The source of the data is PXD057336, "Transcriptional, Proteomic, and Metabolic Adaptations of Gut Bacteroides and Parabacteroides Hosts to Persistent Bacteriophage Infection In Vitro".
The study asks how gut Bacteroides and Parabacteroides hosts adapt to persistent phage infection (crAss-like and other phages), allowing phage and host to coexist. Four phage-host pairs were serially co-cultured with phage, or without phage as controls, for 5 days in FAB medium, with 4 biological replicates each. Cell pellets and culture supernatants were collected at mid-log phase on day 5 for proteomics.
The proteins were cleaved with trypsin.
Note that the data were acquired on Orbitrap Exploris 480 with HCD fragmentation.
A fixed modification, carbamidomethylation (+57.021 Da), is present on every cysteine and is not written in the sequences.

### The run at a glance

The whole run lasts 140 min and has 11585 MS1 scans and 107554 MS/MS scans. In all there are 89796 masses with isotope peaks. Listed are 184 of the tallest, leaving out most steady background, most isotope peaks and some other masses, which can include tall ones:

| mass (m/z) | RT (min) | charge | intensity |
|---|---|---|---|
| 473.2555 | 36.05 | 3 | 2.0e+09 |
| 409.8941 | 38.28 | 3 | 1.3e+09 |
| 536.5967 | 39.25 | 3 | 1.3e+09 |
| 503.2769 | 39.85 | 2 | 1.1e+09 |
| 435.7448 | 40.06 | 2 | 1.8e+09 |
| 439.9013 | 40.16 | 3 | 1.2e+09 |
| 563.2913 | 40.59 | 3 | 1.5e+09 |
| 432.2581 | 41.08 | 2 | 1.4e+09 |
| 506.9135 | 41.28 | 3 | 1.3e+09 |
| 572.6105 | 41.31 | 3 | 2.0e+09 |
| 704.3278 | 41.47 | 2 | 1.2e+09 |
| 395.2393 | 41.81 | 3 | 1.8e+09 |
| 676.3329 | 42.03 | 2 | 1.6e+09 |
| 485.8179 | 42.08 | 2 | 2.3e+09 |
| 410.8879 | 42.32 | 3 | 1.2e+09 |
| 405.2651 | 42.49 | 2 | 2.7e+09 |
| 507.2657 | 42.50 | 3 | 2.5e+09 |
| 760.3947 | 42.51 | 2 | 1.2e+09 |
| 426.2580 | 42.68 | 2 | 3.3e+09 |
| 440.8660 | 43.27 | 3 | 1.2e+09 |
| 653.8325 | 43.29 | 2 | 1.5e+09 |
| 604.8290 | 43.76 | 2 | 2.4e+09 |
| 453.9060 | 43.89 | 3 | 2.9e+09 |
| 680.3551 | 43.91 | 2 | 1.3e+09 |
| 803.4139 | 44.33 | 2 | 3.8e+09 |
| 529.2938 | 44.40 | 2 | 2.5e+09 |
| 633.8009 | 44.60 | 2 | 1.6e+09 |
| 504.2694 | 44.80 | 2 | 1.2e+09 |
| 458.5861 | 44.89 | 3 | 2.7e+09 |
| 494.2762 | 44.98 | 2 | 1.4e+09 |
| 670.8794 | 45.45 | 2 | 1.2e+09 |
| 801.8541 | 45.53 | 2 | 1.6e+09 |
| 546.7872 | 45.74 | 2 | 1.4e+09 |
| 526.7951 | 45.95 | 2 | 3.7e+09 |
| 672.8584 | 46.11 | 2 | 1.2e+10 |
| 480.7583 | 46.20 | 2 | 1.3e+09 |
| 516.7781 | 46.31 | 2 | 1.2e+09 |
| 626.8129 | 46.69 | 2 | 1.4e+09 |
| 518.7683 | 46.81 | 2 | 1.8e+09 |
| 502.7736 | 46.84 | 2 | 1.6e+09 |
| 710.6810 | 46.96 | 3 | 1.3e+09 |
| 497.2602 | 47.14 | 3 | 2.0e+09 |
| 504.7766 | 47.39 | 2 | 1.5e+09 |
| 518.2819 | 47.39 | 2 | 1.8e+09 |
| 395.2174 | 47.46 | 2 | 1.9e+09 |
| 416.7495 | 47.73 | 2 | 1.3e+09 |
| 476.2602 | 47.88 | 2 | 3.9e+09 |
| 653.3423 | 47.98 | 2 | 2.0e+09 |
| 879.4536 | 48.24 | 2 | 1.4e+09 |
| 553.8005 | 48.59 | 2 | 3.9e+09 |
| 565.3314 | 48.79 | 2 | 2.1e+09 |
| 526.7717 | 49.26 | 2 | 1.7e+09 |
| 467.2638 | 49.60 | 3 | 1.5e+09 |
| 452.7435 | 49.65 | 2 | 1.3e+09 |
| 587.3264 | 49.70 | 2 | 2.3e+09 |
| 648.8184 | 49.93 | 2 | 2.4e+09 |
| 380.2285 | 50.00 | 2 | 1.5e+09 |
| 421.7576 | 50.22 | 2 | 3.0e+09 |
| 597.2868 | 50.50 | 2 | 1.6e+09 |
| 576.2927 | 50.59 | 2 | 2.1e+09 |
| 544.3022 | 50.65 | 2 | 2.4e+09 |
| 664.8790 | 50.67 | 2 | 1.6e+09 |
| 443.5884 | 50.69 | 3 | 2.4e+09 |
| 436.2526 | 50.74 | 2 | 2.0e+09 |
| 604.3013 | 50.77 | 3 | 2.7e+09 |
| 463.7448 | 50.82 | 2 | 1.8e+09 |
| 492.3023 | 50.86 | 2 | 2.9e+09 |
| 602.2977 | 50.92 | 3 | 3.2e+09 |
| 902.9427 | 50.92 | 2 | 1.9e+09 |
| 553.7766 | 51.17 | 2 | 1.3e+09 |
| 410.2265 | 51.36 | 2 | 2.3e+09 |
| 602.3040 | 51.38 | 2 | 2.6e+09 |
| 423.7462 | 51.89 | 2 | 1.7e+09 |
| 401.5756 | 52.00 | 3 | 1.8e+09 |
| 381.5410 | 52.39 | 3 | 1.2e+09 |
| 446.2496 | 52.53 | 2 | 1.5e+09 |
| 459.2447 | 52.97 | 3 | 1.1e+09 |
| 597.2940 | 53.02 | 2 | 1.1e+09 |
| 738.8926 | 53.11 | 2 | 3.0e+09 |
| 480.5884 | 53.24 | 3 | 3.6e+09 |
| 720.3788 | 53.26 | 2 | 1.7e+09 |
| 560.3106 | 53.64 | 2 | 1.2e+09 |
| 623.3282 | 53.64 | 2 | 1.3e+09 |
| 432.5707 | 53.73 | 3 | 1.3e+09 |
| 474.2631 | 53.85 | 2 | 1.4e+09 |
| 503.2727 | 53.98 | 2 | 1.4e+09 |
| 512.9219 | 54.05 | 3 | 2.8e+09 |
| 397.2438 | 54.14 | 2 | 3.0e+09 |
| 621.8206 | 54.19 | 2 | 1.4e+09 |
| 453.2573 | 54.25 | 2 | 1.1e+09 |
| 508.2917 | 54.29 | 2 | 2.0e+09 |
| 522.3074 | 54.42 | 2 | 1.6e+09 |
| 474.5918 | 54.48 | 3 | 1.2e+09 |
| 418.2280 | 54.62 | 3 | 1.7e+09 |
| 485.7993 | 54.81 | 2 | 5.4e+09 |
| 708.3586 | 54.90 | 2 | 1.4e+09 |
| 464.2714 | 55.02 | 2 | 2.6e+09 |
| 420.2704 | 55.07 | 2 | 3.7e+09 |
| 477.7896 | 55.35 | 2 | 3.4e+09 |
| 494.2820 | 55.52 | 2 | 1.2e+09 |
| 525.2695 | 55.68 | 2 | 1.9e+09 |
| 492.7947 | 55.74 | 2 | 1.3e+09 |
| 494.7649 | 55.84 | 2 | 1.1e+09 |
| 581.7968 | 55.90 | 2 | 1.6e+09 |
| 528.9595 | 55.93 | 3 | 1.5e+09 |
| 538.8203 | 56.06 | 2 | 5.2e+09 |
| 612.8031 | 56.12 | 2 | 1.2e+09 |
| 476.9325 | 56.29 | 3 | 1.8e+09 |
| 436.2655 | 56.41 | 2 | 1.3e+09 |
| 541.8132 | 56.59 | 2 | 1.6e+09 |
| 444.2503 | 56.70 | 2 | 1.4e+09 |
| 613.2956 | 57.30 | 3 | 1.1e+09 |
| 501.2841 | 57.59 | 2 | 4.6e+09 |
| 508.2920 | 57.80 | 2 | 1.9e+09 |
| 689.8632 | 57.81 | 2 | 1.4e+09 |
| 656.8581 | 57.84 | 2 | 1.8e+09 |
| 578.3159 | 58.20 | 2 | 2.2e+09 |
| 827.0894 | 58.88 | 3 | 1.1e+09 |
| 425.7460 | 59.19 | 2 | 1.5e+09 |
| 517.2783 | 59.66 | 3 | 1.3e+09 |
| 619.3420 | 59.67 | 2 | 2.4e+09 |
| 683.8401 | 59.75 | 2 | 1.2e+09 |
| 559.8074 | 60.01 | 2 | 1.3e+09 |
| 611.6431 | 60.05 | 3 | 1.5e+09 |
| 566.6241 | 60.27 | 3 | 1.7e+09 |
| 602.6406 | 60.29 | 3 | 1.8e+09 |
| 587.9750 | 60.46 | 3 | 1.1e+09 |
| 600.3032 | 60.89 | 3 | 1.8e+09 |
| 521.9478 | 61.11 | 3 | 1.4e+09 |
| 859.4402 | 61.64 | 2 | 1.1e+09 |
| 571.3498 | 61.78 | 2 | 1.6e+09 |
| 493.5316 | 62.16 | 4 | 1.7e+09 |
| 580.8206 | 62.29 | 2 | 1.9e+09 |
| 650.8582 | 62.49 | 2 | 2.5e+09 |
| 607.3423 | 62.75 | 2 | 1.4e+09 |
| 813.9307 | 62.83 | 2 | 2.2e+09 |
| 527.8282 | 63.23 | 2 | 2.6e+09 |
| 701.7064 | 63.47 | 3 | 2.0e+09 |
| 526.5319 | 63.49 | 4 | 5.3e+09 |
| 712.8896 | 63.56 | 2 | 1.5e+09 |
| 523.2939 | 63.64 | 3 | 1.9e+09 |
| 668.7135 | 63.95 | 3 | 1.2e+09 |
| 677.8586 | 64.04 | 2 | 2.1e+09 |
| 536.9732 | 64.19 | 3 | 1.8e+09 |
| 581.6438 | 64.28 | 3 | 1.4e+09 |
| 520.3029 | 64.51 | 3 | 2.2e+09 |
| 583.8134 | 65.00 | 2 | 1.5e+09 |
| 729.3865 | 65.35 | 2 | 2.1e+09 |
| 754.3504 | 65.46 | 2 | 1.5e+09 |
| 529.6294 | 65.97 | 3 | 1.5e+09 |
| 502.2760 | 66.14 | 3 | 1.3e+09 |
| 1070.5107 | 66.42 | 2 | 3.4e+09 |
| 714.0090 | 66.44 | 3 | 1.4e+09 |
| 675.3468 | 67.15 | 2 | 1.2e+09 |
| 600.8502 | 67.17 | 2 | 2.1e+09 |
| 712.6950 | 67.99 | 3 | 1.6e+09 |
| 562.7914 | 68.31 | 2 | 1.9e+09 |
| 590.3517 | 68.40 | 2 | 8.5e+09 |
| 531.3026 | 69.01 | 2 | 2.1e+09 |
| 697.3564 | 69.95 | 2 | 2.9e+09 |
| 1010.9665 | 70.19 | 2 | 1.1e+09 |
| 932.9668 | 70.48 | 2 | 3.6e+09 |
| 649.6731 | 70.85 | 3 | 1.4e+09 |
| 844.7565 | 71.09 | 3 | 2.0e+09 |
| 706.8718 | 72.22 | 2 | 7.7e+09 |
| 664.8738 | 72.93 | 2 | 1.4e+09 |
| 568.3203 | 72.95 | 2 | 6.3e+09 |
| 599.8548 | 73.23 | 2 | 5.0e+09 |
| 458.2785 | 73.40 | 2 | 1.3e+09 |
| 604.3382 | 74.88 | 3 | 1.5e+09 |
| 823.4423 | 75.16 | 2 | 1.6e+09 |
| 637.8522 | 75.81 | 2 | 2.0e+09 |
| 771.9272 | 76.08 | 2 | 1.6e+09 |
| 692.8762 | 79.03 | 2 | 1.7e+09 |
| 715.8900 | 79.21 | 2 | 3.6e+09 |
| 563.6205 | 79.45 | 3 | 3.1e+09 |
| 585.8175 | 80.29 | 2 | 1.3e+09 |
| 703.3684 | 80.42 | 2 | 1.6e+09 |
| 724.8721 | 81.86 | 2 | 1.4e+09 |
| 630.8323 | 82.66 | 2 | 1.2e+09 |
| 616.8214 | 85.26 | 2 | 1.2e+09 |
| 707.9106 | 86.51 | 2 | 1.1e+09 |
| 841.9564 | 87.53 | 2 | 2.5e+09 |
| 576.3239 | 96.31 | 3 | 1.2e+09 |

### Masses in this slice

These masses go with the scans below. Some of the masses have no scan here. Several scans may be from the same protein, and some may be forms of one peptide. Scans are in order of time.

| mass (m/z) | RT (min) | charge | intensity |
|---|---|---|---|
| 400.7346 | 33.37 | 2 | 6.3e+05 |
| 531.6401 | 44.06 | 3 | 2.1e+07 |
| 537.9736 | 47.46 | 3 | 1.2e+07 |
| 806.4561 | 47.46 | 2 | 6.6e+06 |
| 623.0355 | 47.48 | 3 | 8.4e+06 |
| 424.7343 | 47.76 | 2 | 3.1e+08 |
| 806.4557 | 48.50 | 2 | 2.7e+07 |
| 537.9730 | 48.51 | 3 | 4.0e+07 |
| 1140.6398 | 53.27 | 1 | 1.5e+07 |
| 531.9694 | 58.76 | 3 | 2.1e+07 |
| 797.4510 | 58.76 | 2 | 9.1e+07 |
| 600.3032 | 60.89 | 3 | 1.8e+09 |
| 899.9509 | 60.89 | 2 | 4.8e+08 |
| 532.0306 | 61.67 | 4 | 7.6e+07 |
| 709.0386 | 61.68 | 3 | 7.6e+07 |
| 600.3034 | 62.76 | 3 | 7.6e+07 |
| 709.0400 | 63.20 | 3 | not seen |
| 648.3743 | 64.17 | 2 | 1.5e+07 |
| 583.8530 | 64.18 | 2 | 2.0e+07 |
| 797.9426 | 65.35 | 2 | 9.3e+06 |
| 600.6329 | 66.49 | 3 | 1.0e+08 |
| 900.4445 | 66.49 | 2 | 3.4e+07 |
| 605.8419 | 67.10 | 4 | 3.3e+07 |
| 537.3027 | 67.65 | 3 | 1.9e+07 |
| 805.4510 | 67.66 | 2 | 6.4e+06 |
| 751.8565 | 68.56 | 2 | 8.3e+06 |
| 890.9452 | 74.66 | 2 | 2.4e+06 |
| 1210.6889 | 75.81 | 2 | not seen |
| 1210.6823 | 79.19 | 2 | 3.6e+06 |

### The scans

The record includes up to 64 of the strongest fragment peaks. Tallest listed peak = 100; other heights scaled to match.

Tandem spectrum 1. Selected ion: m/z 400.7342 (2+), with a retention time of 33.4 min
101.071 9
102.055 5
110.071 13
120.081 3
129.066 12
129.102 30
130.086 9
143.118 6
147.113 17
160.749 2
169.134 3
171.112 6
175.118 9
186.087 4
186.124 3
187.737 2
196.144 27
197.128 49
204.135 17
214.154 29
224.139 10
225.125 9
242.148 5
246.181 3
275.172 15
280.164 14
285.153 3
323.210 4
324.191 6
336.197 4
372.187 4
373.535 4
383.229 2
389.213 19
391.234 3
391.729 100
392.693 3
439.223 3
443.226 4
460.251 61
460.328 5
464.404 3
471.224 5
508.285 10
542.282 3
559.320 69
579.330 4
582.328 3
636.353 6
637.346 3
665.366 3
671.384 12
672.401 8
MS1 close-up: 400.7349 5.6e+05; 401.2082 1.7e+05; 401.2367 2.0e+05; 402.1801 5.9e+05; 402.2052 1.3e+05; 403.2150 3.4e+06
Fragment annotation: y1 147.113, y2 204.135, y3 275.172, y4 389.213, y5 460.251, y6 559.320, y6²⁺ 280.164, y7 672.401, b2 242.148, y1-H2O 129.102, y1-NH3 130.086, y2-H2O 186.124, y4-NH3 372.187, y5-NH3 443.226, b2-H2O 224.139, b2-NH3 225.125, b3-H2O 323.210, b3-NH3 324.191, b5-H2O 508.285, b6-H2O 579.330, b7-H2O 636.353, a1 101.071, a2 214.154, prec-H2O²⁺ 391.729, AG internal 129.066, VA-CO internal 143.118, VA internal 171.112, AN internal 186.087, VAN internal 285.153
Leading candidate: QIVANAGK
Probability correct: 99%

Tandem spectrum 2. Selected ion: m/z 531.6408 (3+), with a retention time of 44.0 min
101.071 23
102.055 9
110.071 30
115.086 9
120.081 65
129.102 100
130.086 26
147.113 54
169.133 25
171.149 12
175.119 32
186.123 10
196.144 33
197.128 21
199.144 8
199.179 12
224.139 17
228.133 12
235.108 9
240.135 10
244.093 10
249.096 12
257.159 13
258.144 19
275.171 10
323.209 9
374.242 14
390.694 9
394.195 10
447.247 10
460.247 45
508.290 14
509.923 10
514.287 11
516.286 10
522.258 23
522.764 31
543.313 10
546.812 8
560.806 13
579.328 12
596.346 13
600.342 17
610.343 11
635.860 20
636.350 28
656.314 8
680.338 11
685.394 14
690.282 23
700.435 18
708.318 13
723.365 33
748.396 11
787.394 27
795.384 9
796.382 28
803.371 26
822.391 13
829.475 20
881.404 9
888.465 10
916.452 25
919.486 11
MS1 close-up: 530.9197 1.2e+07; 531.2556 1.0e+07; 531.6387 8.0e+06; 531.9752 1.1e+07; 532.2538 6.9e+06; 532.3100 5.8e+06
Fragment annotation: none made
Leading candidate: no reliable match

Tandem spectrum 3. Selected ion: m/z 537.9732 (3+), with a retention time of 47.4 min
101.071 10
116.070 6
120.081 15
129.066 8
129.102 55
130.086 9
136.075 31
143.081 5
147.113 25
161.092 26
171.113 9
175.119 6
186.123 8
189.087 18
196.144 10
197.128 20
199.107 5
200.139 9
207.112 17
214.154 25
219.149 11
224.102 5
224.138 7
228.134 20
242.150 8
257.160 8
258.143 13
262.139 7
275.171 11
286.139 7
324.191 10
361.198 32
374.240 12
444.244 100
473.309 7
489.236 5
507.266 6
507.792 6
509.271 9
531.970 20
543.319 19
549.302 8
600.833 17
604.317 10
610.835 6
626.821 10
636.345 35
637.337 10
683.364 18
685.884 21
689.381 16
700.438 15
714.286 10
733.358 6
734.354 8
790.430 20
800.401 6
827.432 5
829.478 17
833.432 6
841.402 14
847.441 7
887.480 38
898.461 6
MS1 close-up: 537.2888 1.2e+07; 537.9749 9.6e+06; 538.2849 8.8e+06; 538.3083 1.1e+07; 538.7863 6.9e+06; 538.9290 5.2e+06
Fragment annotation: y1 147.113, y2 275.171, y3 374.240, y4 473.309, y7 700.438, y8 829.478, y11²⁺ 543.319, y1-H2O 129.102, y1-NH3 130.086, y2-H2O 257.160, y2-NH3 258.143, b3-H2O 324.191, b5-H2O 509.271, b13-H2O²⁺ 610.835, prec-H2O³⁺ 531.970, immonium Q 101.071
Leading candidate: EIVANAGKEGAVVVQK
Probability correct: 99%
Further peaks fit a co-eluting peptide: TSPTSNLLDK (2+), giving b2 189.087, y2 262.139, b3 286.139, y6 689.381, y7 790.430, y8 887.480

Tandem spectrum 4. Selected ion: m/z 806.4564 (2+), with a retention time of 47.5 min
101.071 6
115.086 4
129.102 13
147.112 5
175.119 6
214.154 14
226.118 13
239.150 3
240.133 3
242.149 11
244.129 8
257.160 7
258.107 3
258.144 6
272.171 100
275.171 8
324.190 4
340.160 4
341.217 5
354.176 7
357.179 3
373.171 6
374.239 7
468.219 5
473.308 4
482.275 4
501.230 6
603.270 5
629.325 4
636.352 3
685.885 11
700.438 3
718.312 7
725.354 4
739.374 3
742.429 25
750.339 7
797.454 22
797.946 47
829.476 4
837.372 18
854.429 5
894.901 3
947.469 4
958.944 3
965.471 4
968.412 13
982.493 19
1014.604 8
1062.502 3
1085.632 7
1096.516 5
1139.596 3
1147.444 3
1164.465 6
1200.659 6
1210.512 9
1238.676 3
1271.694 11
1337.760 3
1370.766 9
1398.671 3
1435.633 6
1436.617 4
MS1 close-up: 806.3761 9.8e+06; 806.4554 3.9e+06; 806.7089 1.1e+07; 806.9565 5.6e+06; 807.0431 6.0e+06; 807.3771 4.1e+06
The same neutral mass as scan 3, in a different charge state and at about the same time. Shared peaks include scan 3's y1, y2, y3, y4, y7 and y8.
Fragment annotation: y1 147.112, y2 275.171, y3 374.239, y4 473.308, y7 700.438, y8 829.476, y10 1014.604, y11 1085.632, b12 1139.596, b13 1238.676, b14 1337.760, y1-H2O 129.102, y2-H2O 257.160, y2-NH3 258.144, b3-H2O 324.190, prec-H2O²⁺ 797.454, prec-NH3²⁺ 797.946, EGA internal 258.107, EGAV internal 357.179, immonium Q 101.071
Leading candidate: EIVANAGKEGAVVVQK
Probability correct: 99%
Further peaks fit a co-eluting peptide: SGVEQKPQQPQNQMSFSEDPR (3+), giving y1 175.119, b3 244.129, y2 272.171, b4 373.171, b5 501.230, y5 603.270, b6 629.325, y6 750.339, y7 837.372, y8 968.412, b9 982.493, y10 1210.512, y12 1435.633

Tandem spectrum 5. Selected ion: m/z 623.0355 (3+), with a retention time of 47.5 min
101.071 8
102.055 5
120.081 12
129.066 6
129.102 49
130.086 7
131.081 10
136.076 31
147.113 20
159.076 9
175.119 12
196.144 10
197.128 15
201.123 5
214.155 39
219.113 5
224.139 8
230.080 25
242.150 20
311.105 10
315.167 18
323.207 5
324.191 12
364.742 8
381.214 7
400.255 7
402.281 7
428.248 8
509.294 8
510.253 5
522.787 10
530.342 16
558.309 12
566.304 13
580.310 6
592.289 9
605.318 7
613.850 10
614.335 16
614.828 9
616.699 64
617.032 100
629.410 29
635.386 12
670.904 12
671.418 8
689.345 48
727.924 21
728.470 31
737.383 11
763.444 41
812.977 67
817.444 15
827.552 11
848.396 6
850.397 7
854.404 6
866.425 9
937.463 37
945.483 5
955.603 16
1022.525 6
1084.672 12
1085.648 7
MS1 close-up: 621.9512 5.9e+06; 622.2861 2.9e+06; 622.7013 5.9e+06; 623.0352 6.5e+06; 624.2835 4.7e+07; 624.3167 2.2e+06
Fragment annotation: y1 175.119, y3 402.281, y4 530.342, y5 629.410, y6²⁺ 364.742, y7 827.552, y9 955.603, y12²⁺ 635.386, y13²⁺ 670.904, y14²⁺ 727.924, y15²⁺ 763.444, y15³⁺ 509.294, y16²⁺ 812.977, b2 242.150, b2-H2O 224.139, b3-H2O 323.207, b3-NH3 324.191, b6-NH3 580.310, b11-NH3 1022.525, a1 101.071, a2 214.155, prec-H2O³⁺ 616.699, prec-NH3³⁺ 617.032, AG internal 129.066, GKE internal 315.167, immonium E 102.055
Leading candidate: QIVANAGKEGAVVVQKVR picked at isotope +1
Probability correct: 90%

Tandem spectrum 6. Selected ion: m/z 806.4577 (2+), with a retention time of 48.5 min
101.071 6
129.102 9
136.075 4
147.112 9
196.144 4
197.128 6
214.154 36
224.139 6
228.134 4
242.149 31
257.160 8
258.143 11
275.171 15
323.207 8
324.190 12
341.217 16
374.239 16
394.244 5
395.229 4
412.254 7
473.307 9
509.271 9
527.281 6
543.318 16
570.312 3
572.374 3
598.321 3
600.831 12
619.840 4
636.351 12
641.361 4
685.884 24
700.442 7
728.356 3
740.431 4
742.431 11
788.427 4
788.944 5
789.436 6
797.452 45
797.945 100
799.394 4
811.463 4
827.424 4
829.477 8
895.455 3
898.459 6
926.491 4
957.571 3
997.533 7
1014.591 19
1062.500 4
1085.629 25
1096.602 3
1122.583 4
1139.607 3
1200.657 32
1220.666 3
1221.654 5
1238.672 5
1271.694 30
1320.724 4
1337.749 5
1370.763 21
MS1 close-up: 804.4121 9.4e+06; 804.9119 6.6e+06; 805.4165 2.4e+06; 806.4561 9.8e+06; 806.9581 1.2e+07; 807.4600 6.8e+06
The same precursor as scan 4. The peaks in common include scan 4's b14, y1, y2, y3, y4, y8, y10 and y11.
Fragment annotation: y1 147.112, y2 275.171, y3 374.239, y4 473.307, y5 572.374, y8 829.477, y9 957.571, y10 1014.591, y11 1085.629, y11²⁺ 543.318, b5 527.281, b6 598.321, b12 1139.607, b13 1238.672, b13²⁺ 619.840, b14 1337.749, y1-H2O 129.102, y2-H2O 257.160, y2-NH3 258.143, y8-H2O 811.463, b3-H2O 324.190, b4-H2O 395.229, b5-H2O 509.271, b9-NH3 895.455, b12-NH3 1122.583, b13-H2O 1220.666, b13-NH3 1221.654, b14-NH3 1320.724, prec-H2O²⁺ 797.452, prec-NH3²⁺ 797.945, VQ internal 228.134, immonium Q 101.071
Leading candidate: EIVANAGKEGAVVVQK
Probability correct: 99%

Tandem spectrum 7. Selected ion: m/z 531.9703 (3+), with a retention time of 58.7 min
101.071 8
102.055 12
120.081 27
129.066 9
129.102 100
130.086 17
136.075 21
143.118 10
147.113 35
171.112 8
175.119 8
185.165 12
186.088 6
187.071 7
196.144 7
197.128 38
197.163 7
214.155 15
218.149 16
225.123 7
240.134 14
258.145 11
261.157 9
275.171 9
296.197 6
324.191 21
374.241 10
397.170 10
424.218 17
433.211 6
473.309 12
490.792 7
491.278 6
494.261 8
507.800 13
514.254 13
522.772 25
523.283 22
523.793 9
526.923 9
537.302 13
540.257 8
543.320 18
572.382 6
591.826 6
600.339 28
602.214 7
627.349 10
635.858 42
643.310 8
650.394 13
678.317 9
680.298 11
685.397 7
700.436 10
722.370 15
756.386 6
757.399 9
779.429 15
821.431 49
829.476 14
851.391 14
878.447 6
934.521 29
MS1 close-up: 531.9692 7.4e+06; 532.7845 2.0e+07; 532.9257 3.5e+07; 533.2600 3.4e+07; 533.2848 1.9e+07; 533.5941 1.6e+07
Fragment annotation: y1 147.113, y2 275.171, y3 374.241, y4 473.309, y5 572.382, y7 700.436, y8 829.476, y10²⁺ 507.800, y11²⁺ 543.320, y12²⁺ 600.339, y13²⁺ 635.858, y14²⁺ 685.397, b2 225.123, b3 324.191, y1-H2O 129.102, y1-NH3 130.086, y2-NH3 258.145, y12-NH3²⁺ 591.826, y13-NH3²⁺ 627.349, a2 197.128, a3 296.197, immonium Q 101.071, immonium E 102.055
Leading candidate: (-17.03)-QIVANAGKEGAVVVQK
Probability correct: 99%

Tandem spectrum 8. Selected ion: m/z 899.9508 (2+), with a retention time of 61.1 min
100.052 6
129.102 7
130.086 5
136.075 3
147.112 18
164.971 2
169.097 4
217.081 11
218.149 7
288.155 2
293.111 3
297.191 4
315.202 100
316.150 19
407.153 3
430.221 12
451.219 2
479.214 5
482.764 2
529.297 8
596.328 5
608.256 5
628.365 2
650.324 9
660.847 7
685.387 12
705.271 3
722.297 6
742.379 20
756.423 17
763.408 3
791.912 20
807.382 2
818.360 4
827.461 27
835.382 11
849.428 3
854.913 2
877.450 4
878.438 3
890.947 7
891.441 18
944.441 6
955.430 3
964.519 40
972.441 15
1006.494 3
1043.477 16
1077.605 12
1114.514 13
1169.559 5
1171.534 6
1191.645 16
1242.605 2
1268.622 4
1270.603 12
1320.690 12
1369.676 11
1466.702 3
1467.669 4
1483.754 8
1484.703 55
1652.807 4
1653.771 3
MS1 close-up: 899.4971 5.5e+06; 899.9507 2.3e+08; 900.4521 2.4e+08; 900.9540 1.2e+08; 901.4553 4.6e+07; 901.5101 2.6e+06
Fragment annotation: y1 147.112, y2 218.149, y3 315.202, y5 529.297, y6 628.365, y7 685.387, y8 756.423, y9 827.461, y10 964.519, y10²⁺ 482.764, y11 1077.605, y12 1191.645, y12²⁺ 596.328, y13 1320.690, y13²⁺ 660.847, y14 1483.754, y14²⁺ 742.379, y15²⁺ 791.912, y16²⁺ 849.428, b2 217.081, b3 316.150, b4 479.214, b5 608.256, b6 722.297, b7 835.382, b8 972.441, b9 1043.477, b10 1114.514, b11 1171.534, b12 1270.603, b13 1369.676, b14 1484.703, y1-H2O 129.102, y1-NH3 130.086, y3-H2O 297.191, b6-NH3 705.271, b7-NH3 818.360, b14-NH3 1467.669, a3 288.155, a4 451.219, a7 807.382, a8 944.441, a12 1242.605, prec-H2O²⁺ 890.947, prec-NH3²⁺ 891.441, PA internal 169.097, YE internal 293.111, YEN internal 407.153, immonium Y 136.075
Leading candidate: TDVYENLHAAGVVDPAK
Probability correct: 99%

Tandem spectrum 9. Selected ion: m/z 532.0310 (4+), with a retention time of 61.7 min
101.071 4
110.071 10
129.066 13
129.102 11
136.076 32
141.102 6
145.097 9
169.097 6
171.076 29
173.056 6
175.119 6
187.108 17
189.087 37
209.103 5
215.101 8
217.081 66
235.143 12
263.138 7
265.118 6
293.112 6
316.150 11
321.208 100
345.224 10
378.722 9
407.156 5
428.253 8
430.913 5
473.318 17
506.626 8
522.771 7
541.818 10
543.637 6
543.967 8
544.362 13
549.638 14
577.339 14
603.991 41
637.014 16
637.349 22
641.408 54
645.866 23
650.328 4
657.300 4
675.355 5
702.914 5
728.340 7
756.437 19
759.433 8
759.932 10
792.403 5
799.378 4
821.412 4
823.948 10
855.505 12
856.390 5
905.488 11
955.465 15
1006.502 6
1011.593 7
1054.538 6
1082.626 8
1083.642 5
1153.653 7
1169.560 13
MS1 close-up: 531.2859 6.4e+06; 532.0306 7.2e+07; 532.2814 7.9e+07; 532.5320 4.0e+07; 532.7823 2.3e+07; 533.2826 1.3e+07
Against scan 8, this peptide measures about 326.21 Da heavier. Recurring here: that scan's b2 and b3. Moved by the same mass: scan 8's y1 to 473.318 (y4 here), y2 to 544.362 (y5 here), y3 to 641.408 (y6 here), y5 to 855.505 (y8 here), y7 to 1011.593 (y10 here).
Fragment annotation: y1 175.119, y3 345.224, y4 473.318, y5 544.362, y6 641.408, y6²⁺ 321.208, y7 756.437, y7²⁺ 378.722, y8 855.505, y8²⁺ 428.253, y10 1011.593, y11 1082.626, y11²⁺ 541.818, y12²⁺ 577.339, y13²⁺ 645.866, y13³⁺ 430.913, y15²⁺ 759.433, y15³⁺ 506.626, y16²⁺ 823.948, y16³⁺ 549.638, y17²⁺ 905.488, y17³⁺ 603.991, y18³⁺ 637.014, y19³⁺ 675.355, b2 217.081, b3 316.150, y13-NH3²⁺ 637.349, a2 189.087, AG-CO internal 101.071, AG internal 129.066, PA-CO internal 141.102, PA internal 169.097, DV-CO internal 187.108, HA internal 209.103, DV internal 215.101, VY-CO internal 235.143, VY internal 263.138, YE-CO internal 265.118, YE internal 293.112, YEN internal 407.156, immonium H 110.071, immonium Y 136.076, y15²⁺ iso1 759.932
Leading candidate: TDVYENLHAAGVVDPAKVAR
Probability correct: 99%

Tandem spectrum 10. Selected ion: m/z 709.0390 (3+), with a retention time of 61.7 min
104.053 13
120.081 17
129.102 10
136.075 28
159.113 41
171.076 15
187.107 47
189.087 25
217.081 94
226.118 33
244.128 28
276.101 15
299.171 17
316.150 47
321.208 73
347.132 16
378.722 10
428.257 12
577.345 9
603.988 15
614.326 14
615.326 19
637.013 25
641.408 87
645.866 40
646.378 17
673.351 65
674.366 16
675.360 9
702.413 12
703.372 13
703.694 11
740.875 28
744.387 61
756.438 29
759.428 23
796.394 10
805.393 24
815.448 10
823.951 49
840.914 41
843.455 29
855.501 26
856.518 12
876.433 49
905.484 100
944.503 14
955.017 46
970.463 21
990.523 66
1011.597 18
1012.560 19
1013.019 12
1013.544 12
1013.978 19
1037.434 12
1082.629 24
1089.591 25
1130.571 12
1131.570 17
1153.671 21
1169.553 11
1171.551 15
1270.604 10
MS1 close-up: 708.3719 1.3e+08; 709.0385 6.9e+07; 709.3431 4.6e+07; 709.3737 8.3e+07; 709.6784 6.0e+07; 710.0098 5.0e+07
The same neutral mass as scan 9, at another charge and at about the same time. The peaks in common include that scan's y11, y13²⁺, y15²⁺, y16²⁺, y17²⁺, y17³⁺, y18³⁺ and y19³⁺.
Fragment annotation: y6 641.408, y6²⁺ 321.208, y7 756.438, y7²⁺ 378.722, y8 855.501, y8²⁺ 428.257, y10 1011.597, y11 1082.629, y12 1153.671, y13²⁺ 645.866, y14²⁺ 702.413, y15²⁺ 759.428, y16²⁺ 823.951, y17²⁺ 905.484, y17³⁺ 603.988, y18²⁺ 955.017, y18³⁺ 637.013, y19³⁺ 675.360, b2 217.081, b3 316.150, b12 1270.604, a2 189.087, AAGV internal 299.171, immonium Y 136.075
Leading candidate: TDVYENLHAAGVVDPAKVAR
Probability correct: 99%
Further peaks fit a co-eluting peptide: VSGMAAEGGNYVFVAPDKEGK (3+), giving b2 187.107, b3 244.128, y6 673.351, y7 744.387, y8 843.455, y9 990.523, b11 1037.434, y10 1089.591

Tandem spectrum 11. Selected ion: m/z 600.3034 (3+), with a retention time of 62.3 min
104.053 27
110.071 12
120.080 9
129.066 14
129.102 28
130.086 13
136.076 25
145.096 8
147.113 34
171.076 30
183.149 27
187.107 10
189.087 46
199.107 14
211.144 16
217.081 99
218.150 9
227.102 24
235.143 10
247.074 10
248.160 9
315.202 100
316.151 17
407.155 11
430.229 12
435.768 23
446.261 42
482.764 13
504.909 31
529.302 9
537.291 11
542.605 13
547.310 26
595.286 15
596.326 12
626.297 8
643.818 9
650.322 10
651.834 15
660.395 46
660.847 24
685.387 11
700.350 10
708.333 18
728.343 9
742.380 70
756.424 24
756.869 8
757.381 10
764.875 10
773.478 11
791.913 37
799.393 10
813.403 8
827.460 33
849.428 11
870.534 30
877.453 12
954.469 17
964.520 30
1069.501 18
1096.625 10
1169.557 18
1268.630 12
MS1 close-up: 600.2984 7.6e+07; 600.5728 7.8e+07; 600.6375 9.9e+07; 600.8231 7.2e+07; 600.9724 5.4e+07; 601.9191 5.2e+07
The same neutral mass as scan 8, in a different charge state. The peaks in common include that scan's y9, y10, y10²⁺, y12²⁺, y13²⁺, y14²⁺, y15²⁺ and y16²⁺.
Fragment annotation: y1 147.113, y2 218.150, y3 315.202, y4 430.229, y5 529.302, y7 685.387, y8 756.424, y9 827.460, y10 964.520, y10²⁺ 482.764, y12²⁺ 596.326, y13²⁺ 660.847, y14²⁺ 742.380, y15²⁺ 791.913, y16²⁺ 849.428, b2 217.081, b3 316.151, y1-H2O 129.102, y1-NH3 130.086, a2 189.087, AG internal 129.066, YEN internal 407.155, immonium H 110.071, immonium Y 136.076
Leading candidate: TDVYENLHAAGVVDPAK
Probability correct: 99%

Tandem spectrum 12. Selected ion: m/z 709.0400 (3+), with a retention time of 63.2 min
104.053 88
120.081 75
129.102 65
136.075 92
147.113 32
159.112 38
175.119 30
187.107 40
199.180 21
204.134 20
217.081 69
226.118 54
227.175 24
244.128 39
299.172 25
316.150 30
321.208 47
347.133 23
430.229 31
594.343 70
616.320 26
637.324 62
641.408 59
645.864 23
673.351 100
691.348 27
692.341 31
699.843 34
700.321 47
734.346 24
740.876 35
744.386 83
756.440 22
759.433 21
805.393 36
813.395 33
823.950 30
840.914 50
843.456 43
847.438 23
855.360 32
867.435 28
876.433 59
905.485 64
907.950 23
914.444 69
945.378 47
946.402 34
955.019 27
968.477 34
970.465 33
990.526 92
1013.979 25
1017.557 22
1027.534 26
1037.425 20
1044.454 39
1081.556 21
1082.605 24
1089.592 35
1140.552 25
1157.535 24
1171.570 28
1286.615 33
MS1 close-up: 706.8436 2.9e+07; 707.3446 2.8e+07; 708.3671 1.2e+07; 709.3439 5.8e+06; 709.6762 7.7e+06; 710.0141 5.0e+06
Same precursor as scan 10, but 2 min later. Shared peaks include scan 10's y6, y6²⁺, y7, y13²⁺, y15²⁺, y16²⁺, y17²⁺ and y18²⁺.
Fragment annotation: y1 175.119, y6 641.408, y6²⁺ 321.208, y7 756.440, y13²⁺ 645.864, y15²⁺ 759.433, y16²⁺ 823.950, y17²⁺ 905.485, y18²⁺ 955.019, b2 217.081, b3 316.150, b14-NH3²⁺ 734.346, AAGV internal 299.172, immonium Y 136.075
Leading candidate: TDVYENLHAAGVVDPAKVAR
Probability correct: 90%

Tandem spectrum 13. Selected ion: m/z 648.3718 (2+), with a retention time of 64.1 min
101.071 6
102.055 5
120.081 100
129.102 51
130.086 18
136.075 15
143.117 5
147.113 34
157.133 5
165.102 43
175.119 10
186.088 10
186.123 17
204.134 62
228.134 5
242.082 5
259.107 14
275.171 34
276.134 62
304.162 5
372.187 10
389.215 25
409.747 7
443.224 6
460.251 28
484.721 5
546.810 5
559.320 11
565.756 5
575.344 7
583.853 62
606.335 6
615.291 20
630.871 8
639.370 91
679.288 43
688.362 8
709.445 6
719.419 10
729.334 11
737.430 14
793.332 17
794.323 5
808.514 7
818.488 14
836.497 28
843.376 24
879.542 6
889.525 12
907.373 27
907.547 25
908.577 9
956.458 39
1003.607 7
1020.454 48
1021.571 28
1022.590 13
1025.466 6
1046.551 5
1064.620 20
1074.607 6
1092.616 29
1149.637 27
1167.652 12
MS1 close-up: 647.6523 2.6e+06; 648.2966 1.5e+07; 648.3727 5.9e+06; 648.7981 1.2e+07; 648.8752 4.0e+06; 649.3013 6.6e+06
Relative to scan 1, the neutral mass is about 495.28 Da heavier. The peaks in common include scan 1's y1, y2, y3, y4, y5 and y6. Shifted by that mass: that scan's b2 to 737.430 (b6 here).
Fragment annotation: y1 147.113, y2 204.134, y3 275.171, y4 389.215, y5 460.251, y6 559.320, y11²⁺ 583.853, b6 737.430, b7 836.497, b9 1021.571, b10 1092.616, b10²⁺ 546.810, b11 1149.637, y1-H2O 129.102, y1-NH3 130.086, y2-H2O 186.123, y4-NH3 372.187, y5-NH3 443.224, y11-NH3²⁺ 575.344, b5-H2O 606.335, b6-H2O 719.419, b7-H2O 818.488, b7-H2O²⁺ 409.747, b8-H2O 889.525, b10-H2O 1074.607, a1 102.055, a10 1064.620, prec-H2O²⁺ 639.370, AN internal 186.088, immonium Q 101.071
Leading candidate: EPLRQIVANAGK
Probability correct: 99%

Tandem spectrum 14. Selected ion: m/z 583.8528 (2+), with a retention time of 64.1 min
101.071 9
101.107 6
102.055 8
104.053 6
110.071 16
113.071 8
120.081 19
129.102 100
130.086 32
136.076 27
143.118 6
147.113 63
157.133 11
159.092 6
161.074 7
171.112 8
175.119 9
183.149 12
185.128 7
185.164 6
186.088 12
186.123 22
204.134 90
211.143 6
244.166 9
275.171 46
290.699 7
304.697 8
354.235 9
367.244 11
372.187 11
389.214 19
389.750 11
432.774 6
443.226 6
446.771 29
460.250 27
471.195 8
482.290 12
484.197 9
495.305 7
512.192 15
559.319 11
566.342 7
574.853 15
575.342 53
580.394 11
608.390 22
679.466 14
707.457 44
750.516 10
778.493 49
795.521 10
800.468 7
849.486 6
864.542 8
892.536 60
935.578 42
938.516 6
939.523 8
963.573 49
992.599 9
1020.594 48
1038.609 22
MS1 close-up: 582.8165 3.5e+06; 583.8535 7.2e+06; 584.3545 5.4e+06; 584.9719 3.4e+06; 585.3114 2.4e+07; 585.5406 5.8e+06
Against scan 13, this peptide measures about 129.04 Da lighter. The two peak together, so the shorter may have broken off the longer in the ion source. The peaks in common include scan 13's y1, y2, y3, y4, y5 and y6. Moved by the same mass, divided by the ion's charge: that scan's b6 to 608.390 (b5 here), b7 to 707.457 (b6 here), b9 to 892.536 (b8 here), b10 to 963.573 (b9 here), b10²⁺ to 482.290 (b9²⁺ here).
Fragment annotation: y1 147.113, y2 204.134, y3 275.171, y4 389.214, y5 460.250, y6 559.319, y8 800.468, b2 211.143, b3 367.244, b4 495.305, b5 608.390, b5²⁺ 304.697, b6 707.457, b6²⁺ 354.235, b7 778.493, b7²⁺ 389.750, b8 892.536, b8²⁺ 446.771, b9 963.573, b9²⁺ 482.290, b10 1020.594, y1-H2O 129.102, y1-NH3 130.086, y2-H2O 186.123, y4-NH3 372.187, y5-NH3 443.226, a2 183.149, a5 580.394, a8 864.542, a9 935.578, a10 992.599, prec-H2O²⁺ 574.853, prec-NH3²⁺ 575.342, VA-CO internal 143.118, VA internal 171.112, AN internal 186.088, immonium Q 101.071, immonium K 101.107
Leading candidate: PLRQIVANAGK
Probability correct: 99%

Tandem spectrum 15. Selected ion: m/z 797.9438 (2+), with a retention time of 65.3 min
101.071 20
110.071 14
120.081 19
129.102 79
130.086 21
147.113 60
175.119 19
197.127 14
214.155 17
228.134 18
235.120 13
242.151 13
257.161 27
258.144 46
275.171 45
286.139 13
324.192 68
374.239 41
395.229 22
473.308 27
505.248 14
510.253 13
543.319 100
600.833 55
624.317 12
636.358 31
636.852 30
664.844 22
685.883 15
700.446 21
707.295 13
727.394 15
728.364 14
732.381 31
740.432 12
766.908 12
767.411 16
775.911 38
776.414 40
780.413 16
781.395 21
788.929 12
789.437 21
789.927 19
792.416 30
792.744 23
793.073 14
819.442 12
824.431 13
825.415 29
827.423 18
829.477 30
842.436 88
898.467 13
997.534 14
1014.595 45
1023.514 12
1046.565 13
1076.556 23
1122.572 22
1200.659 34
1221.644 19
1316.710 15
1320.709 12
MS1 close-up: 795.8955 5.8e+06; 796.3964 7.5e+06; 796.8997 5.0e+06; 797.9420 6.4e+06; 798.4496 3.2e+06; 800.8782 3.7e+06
Relative to scan 3, the neutral mass is about 17.02 Da lighter. The peaks in common include scan 3's y1, y2, y3, y4, y8 and y11²⁺.
Fragment annotation: y1 147.113, y2 275.171, y3 374.239, y4 473.308, y8 829.477, y10 1014.595, y11²⁺ 543.319, b5 510.253, b11 1023.514, b12 1122.572, b13 1221.644, b14 1320.709, y1-H2O 129.102, y1-NH3 130.086, y2-H2O 257.161, y2-NH3 258.144, b3-H2O 324.192, b4-H2O 395.229, prec-NH3²⁺ 789.437, GAV internal 228.134, immonium Q 101.071
Leading candidate: EIVAN(-17.03)AGKEGAVVVQK
Probability correct: 75%

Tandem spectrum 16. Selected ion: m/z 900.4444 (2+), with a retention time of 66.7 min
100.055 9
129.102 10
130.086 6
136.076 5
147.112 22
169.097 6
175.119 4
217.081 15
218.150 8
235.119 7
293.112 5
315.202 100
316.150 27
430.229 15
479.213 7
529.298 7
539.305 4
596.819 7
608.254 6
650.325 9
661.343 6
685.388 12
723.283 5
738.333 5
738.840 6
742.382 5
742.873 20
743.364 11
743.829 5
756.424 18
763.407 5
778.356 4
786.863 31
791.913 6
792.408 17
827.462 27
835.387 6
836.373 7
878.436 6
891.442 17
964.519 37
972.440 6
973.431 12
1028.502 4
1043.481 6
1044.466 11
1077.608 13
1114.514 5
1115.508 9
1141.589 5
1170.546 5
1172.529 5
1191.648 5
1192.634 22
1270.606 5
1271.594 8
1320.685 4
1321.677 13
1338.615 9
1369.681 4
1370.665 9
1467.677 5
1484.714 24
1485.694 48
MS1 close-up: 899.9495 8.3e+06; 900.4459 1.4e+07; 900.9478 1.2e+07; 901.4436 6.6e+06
Compared with scan 11, this peptide measures about 0.99 Da heavier. Shared peaks include that scan's y2, y3, y4, y5, y7, y8, y9 and y10. Shifted by that mass, divided by the ion's charge: scan 11's y12²⁺ to 596.819, y13²⁺ to 661.343, y14²⁺ to 742.873, y15²⁺ to 792.408.
Fragment annotation: y1 147.112, y2 218.150, y3 315.202, y4 430.229, y5 529.298, y7 685.388, y8 756.424, y9 827.462, y10 964.519, y11 1077.608, y11²⁺ 539.305, y12 1192.634, y12²⁺ 596.819, y13 1321.677, y13²⁺ 661.343, y14²⁺ 742.873, y15²⁺ 792.408, b2 217.081, b3 316.150, b4 479.213, b5 608.254, b6 723.283, b7 836.373, b8 973.431, b9 1044.466, b10 1115.508, b11 1172.529, b12 1271.594, b13 1370.665, b14 1485.694, y1-H2O 129.102, y1-NH3 130.086, b14-H2O 1467.677, prec-H2O²⁺ 891.442, PA internal 169.097, YE internal 293.112, immonium Y 136.076
Leading candidate: TDVYEN(+0.98)LHAAGVVDPAK
Probability correct: 99%

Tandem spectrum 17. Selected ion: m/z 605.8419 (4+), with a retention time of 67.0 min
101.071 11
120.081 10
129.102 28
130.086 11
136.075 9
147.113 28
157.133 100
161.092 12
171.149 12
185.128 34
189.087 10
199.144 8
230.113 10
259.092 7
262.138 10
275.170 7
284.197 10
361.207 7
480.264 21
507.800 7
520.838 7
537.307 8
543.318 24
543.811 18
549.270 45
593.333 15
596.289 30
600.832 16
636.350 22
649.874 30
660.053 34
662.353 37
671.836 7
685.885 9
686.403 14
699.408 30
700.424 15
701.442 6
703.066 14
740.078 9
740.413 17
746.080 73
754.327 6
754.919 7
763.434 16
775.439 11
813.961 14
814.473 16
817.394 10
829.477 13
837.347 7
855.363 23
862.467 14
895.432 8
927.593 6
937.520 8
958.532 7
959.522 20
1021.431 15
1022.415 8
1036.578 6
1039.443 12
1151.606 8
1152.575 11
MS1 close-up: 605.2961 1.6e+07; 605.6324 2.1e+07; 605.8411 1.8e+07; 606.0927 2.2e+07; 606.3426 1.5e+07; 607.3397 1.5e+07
Relative to scan 6, the neutral mass is about 808.44 Da heavier. The peaks in common include scan 6's y1, y2, y8 and y11²⁺.
Fragment annotation: y1 147.113, y2 275.170, y8 829.477, y10²⁺ 507.800, y11²⁺ 543.318, y19³⁺ 660.053, y20³⁺ 703.066, y21³⁺ 746.080, b2 185.128, y1-H2O 129.102, y1-NH3 130.086, a2 157.133, IVA internal 284.197, immonium Q 101.071
Leading candidate: AIEEPLREIVANAGKEGAVVVQK
Probability correct: 90%
Further peaks fit a co-eluting peptide: VVEHECTPSILGMVDK (3+), giving b2 199.144, y2 262.138, y3 361.207, y5 549.270, y6 662.353, y7 775.439, b7 855.363, y8 862.467, y9 959.522, b9 1039.443

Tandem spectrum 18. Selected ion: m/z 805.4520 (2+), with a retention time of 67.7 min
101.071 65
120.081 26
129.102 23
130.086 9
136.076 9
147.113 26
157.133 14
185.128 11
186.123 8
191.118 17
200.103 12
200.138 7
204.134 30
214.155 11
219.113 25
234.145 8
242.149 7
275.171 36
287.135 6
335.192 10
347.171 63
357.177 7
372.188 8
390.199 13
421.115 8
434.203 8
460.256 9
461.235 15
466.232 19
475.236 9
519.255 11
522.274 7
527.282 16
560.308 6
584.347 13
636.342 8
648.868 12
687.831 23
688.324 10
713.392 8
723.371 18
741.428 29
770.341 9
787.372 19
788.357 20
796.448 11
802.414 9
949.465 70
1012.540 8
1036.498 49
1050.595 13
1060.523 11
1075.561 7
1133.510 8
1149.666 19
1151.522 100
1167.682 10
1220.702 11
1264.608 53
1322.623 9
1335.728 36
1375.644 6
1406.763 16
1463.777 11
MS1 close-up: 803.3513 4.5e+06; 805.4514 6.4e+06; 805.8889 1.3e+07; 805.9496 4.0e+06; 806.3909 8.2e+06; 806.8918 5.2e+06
Fragment annotation: y1 147.113, y2 204.134, y3 275.171, y5 460.256, y11 1167.682, y11²⁺ 584.347, y12²⁺ 648.868, y13²⁺ 713.392, b2 185.128, b12 1335.728, b13 1406.763, b14 1463.777, y1-H2O 129.102, y1-NH3 130.086, y2-H2O 186.123, y4-NH3 372.188, y11-H2O 1149.666, b8-NH3²⁺ 461.235, a2 157.133, prec-H2O²⁺ 796.448
Leading candidate: AIEEPLREIVANAGK
Probability correct: 99%
Further peaks fit a co-eluting peptide: FAQIDSPESGIMTSK (2+), giving b2 219.113, y2 234.145, y3 335.192, b3 347.171, y4 466.232, y6 636.342, y7 723.371, y9 949.465, y10 1036.498, y11 1151.522, y12 1264.608

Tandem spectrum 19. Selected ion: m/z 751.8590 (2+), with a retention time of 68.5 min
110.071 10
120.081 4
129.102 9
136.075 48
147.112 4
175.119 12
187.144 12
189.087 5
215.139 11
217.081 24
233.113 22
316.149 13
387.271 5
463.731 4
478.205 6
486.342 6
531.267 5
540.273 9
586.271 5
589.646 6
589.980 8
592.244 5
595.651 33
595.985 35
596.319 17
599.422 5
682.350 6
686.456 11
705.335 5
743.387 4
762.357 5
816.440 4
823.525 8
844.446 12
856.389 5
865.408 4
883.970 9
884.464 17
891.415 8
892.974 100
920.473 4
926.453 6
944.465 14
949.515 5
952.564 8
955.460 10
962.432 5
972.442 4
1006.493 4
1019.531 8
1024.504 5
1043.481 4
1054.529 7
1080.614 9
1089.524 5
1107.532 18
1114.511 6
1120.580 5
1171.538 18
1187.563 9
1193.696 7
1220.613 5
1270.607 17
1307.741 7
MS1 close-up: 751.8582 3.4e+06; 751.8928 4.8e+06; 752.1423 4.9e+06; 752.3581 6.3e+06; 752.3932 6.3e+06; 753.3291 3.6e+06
Relative to scan 8, the neutral mass is about 296.18 Da lighter. Recurring here: that scan's b2, b3, b8, b9, b10, b11 and b12. Moved by the same mass: scan 8's y5 to 233.113 (y2 here), y13 to 1024.504 (y10 here), y14 to 1187.563 (y11 here).
Fragment annotation: y2 233.113, y10 1024.504, y11 1187.563, b2 217.081, b3 316.149, b8 972.442, b9 1043.481, b10 1114.511, b11 1171.538, b11²⁺ 586.271, b12 1270.607, y10-H2O 1006.493, b8-NH3²⁺ 478.205, a2 189.087, immonium H 110.071, immonium Y 136.075
Leading candidate: TDVYENLHAAGVVD
Probability correct: 99%

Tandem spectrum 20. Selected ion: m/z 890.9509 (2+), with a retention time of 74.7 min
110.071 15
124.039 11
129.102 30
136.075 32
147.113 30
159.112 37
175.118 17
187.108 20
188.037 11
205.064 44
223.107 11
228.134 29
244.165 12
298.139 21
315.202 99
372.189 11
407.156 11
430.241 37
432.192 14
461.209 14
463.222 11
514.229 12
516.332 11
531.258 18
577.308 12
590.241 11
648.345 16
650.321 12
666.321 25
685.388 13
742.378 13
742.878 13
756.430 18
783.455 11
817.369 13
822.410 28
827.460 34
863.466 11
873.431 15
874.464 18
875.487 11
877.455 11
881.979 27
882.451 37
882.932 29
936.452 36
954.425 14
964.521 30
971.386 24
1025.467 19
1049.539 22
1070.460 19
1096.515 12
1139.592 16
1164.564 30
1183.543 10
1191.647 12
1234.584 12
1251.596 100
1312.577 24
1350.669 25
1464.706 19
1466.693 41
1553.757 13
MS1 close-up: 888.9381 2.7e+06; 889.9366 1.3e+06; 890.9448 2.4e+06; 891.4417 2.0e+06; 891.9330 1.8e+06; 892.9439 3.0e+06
Fragment annotation: y1 147.113, y3 315.202, y7 685.388, y8 756.430, y9 827.460, y10 964.521, y12 1191.647, y14²⁺ 742.378, b3 298.139, b4 461.209, b5 590.241, b7 817.369, b8 954.425, b9 1025.467, b10 1096.515, b14 1466.693, y1-H2O 129.102, b12-H2O 1234.584, AGV internal 228.134, YEN internal 407.156, immonium H 110.071, immonium Y 136.075, y14²⁺ iso1 742.878
Leading candidate: TD(-18.01)VYENLHAAGVVDPAK
Probability correct: 45%
Also possible: T(-18.01)DVYENLHAAGVVDPAK [45%]

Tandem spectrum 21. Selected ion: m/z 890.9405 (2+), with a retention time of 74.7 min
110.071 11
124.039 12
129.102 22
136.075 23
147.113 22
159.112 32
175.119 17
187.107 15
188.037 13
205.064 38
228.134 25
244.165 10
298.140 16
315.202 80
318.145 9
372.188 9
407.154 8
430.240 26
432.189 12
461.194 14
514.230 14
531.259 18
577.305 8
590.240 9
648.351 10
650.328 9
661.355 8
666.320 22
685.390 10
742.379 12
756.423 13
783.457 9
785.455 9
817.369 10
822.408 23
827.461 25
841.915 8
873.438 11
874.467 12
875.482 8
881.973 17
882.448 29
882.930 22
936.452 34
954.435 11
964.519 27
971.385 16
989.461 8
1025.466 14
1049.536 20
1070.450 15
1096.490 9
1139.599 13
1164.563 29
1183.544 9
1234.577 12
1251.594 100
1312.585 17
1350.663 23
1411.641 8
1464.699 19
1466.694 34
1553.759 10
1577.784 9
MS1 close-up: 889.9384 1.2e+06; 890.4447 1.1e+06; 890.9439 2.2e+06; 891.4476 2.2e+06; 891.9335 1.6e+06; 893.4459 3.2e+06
Fragment annotation: y1 147.113, y3 315.202, y7 685.390, y8 756.423, y9 827.461, y10 964.519, y14²⁺ 742.379, b3 298.140, b5 590.240, b7 817.369, b8 954.435, b9 1025.466, b14 1466.694, y1-H2O 129.102, b12-H2O 1234.577, AGV internal 228.134, YEN internal 407.154, immonium H 110.071, immonium Y 136.075
Leading candidate: TD(-18.01)VYENLHAAGVVDPAK
Probability correct: 45%
Also possible: T(-18.01)DVYENLHAAGVVDPAK [45%]

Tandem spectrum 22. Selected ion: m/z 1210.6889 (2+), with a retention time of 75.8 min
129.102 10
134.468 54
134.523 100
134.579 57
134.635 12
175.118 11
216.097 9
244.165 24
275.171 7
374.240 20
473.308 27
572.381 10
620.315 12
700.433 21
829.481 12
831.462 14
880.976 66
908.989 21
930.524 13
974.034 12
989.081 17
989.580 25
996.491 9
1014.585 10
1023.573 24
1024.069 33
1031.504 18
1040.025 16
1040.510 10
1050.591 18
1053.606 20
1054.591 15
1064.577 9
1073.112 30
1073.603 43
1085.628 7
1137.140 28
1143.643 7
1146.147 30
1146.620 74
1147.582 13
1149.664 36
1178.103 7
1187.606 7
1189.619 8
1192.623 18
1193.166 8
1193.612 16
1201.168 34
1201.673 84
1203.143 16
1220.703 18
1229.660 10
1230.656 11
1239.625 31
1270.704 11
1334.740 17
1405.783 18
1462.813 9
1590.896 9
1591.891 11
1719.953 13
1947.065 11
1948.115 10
Fragment annotation: y2 275.171, y3 374.240, y4 473.308, y5 572.381, y7 700.433, y8 829.481, y10 1014.585, y11 1085.628, y13 1270.704, y19²⁺ 989.081, y20²⁺ 1053.606, b9 1050.591, b10 1149.664, b11 1220.703, b12 1334.740, b13 1405.783, b14 1462.813, b15 1590.896, b16 1719.953, b19 1947.065, b19²⁺ 974.034, b20²⁺ 1023.573, b21²⁺ 1073.112, b22²⁺ 1137.140, y1-H2O 129.102, b21-NH3²⁺ 1064.577, prec-H2O²⁺ 1201.168, prec-NH3²⁺ 1201.673, y19²⁺ iso1 989.580, b20²⁺ iso1 1024.069, b15 iso1 1591.891
Leading candidate: AIEEPLRQIVANAGKEGAVVVQK picked at isotope +1
Probability correct: 90%

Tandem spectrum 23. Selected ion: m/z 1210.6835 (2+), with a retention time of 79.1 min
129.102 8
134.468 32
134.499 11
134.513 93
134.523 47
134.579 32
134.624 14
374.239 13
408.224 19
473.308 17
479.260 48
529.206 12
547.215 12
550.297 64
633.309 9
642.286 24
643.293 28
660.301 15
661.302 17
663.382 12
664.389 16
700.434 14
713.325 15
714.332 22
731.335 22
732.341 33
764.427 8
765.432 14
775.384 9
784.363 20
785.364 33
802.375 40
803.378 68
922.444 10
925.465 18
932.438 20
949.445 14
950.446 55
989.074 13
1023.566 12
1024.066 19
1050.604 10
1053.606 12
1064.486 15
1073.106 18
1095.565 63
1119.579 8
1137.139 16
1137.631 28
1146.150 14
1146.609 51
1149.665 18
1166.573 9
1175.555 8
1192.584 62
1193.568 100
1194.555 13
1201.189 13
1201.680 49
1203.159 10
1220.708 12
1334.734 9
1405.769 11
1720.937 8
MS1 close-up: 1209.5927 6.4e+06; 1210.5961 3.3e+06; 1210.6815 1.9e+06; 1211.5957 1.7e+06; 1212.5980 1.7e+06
Fragment annotation: y3 374.239, y4 473.308, y7 700.434, y19²⁺ 989.074, y20²⁺ 1053.606, b9 1050.604, b10 1149.665, b11 1220.708, b12 1334.734, b13 1405.769, b20²⁺ 1023.566, b21²⁺ 1073.106, b22²⁺ 1137.139, y1-H2O 129.102, prec-H2O²⁺ 1201.189, prec-NH3²⁺ 1201.680, b20²⁺ iso1 1024.066, b22²⁺ iso1 1137.631
Leading candidate: AIEEPLRQIVANAGKEGAVVVQK picked at isotope +1
Probability correct: 90%

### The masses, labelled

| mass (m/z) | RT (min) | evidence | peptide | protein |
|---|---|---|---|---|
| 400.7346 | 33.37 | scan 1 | QIVANAGK | groL |
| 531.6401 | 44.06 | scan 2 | unlabelled | - |
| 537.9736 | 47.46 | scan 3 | EIVANAGKEGAVVVQK | groL (or a close relative) |
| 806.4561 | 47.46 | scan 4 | EIVANAGKEGAVVVQK | groL (or a close relative) |
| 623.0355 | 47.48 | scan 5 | QIVANAGKEGAVVVQKVR picked at isotope +1 | - |
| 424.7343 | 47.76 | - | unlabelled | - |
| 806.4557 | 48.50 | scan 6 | EIVANAGKEGAVVVQK | groL (or a close relative) |
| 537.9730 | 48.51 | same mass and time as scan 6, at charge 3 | EIVANAGKEGAVVVQK | groL (or a close relative) |
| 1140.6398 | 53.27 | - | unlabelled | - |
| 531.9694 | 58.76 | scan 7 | (-17.03)-QIVANAGKEGAVVVQK | groL |
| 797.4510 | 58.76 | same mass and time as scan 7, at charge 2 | (-17.03)-QIVANAGKEGAVVVQK | groL |
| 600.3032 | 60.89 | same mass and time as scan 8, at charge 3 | TDVYENLHAAGVVDPAK | groL |
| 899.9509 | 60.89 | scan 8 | TDVYENLHAAGVVDPAK | groL |
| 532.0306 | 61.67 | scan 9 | TDVYENLHAAGVVDPAKVAR | groL |
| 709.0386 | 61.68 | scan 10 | TDVYENLHAAGVVDPAKVAR | groL |
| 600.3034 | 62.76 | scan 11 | TDVYENLHAAGVVDPAK | groL |
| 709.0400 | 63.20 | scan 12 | TDVYENLHAAGVVDPAKVAR | groL |
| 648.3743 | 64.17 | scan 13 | EPLRQIVANAGK | groL |
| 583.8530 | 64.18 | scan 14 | PLRQIVANAGK | groL |
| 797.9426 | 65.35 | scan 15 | EIVAN(-17.03)AGKEGAVVVQK (uncertain) | groL (or a close relative), if the peptide is right |
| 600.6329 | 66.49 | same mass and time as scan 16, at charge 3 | TDVYEN(+0.98)LHAAGVVDPAK | groL |
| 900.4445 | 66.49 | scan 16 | TDVYEN(+0.98)LHAAGVVDPAK | groL |
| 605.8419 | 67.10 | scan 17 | AIEEPLREIVANAGKEGAVVVQK | groL (or a close relative) |
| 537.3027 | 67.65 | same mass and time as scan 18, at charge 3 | AIEEPLREIVANAGK | groL (or a close relative) |
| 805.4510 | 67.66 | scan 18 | AIEEPLREIVANAGK | groL (or a close relative) |
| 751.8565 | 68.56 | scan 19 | TDVYENLHAAGVVD | groL |
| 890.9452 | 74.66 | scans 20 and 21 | TD(-18.01)VYENLHAAGVVDPAK (site uncertain) | groL |
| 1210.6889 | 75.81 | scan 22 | AIEEPLRQIVANAGKEGAVVVQK picked at isotope +1 | groL |
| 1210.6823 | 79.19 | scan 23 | AIEEPLRQIVANAGKEGAVVVQK picked at isotope +1 | groL |

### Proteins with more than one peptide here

- Scans 1, 3, 4, 6, 7, 8, 9, 10, 11, 12, 13, 14, 16, 17, 18, 19, 20, 21, 22 and 23: 11 peptides of Chaperonin GroEL (groL, A0A139LU47, Bacteroides intestinalis). These scans cover residues 446-468 and 482-501 of its 545 residues. 3 of the peptides could also come from a close relative. Scan 15 may belong here too.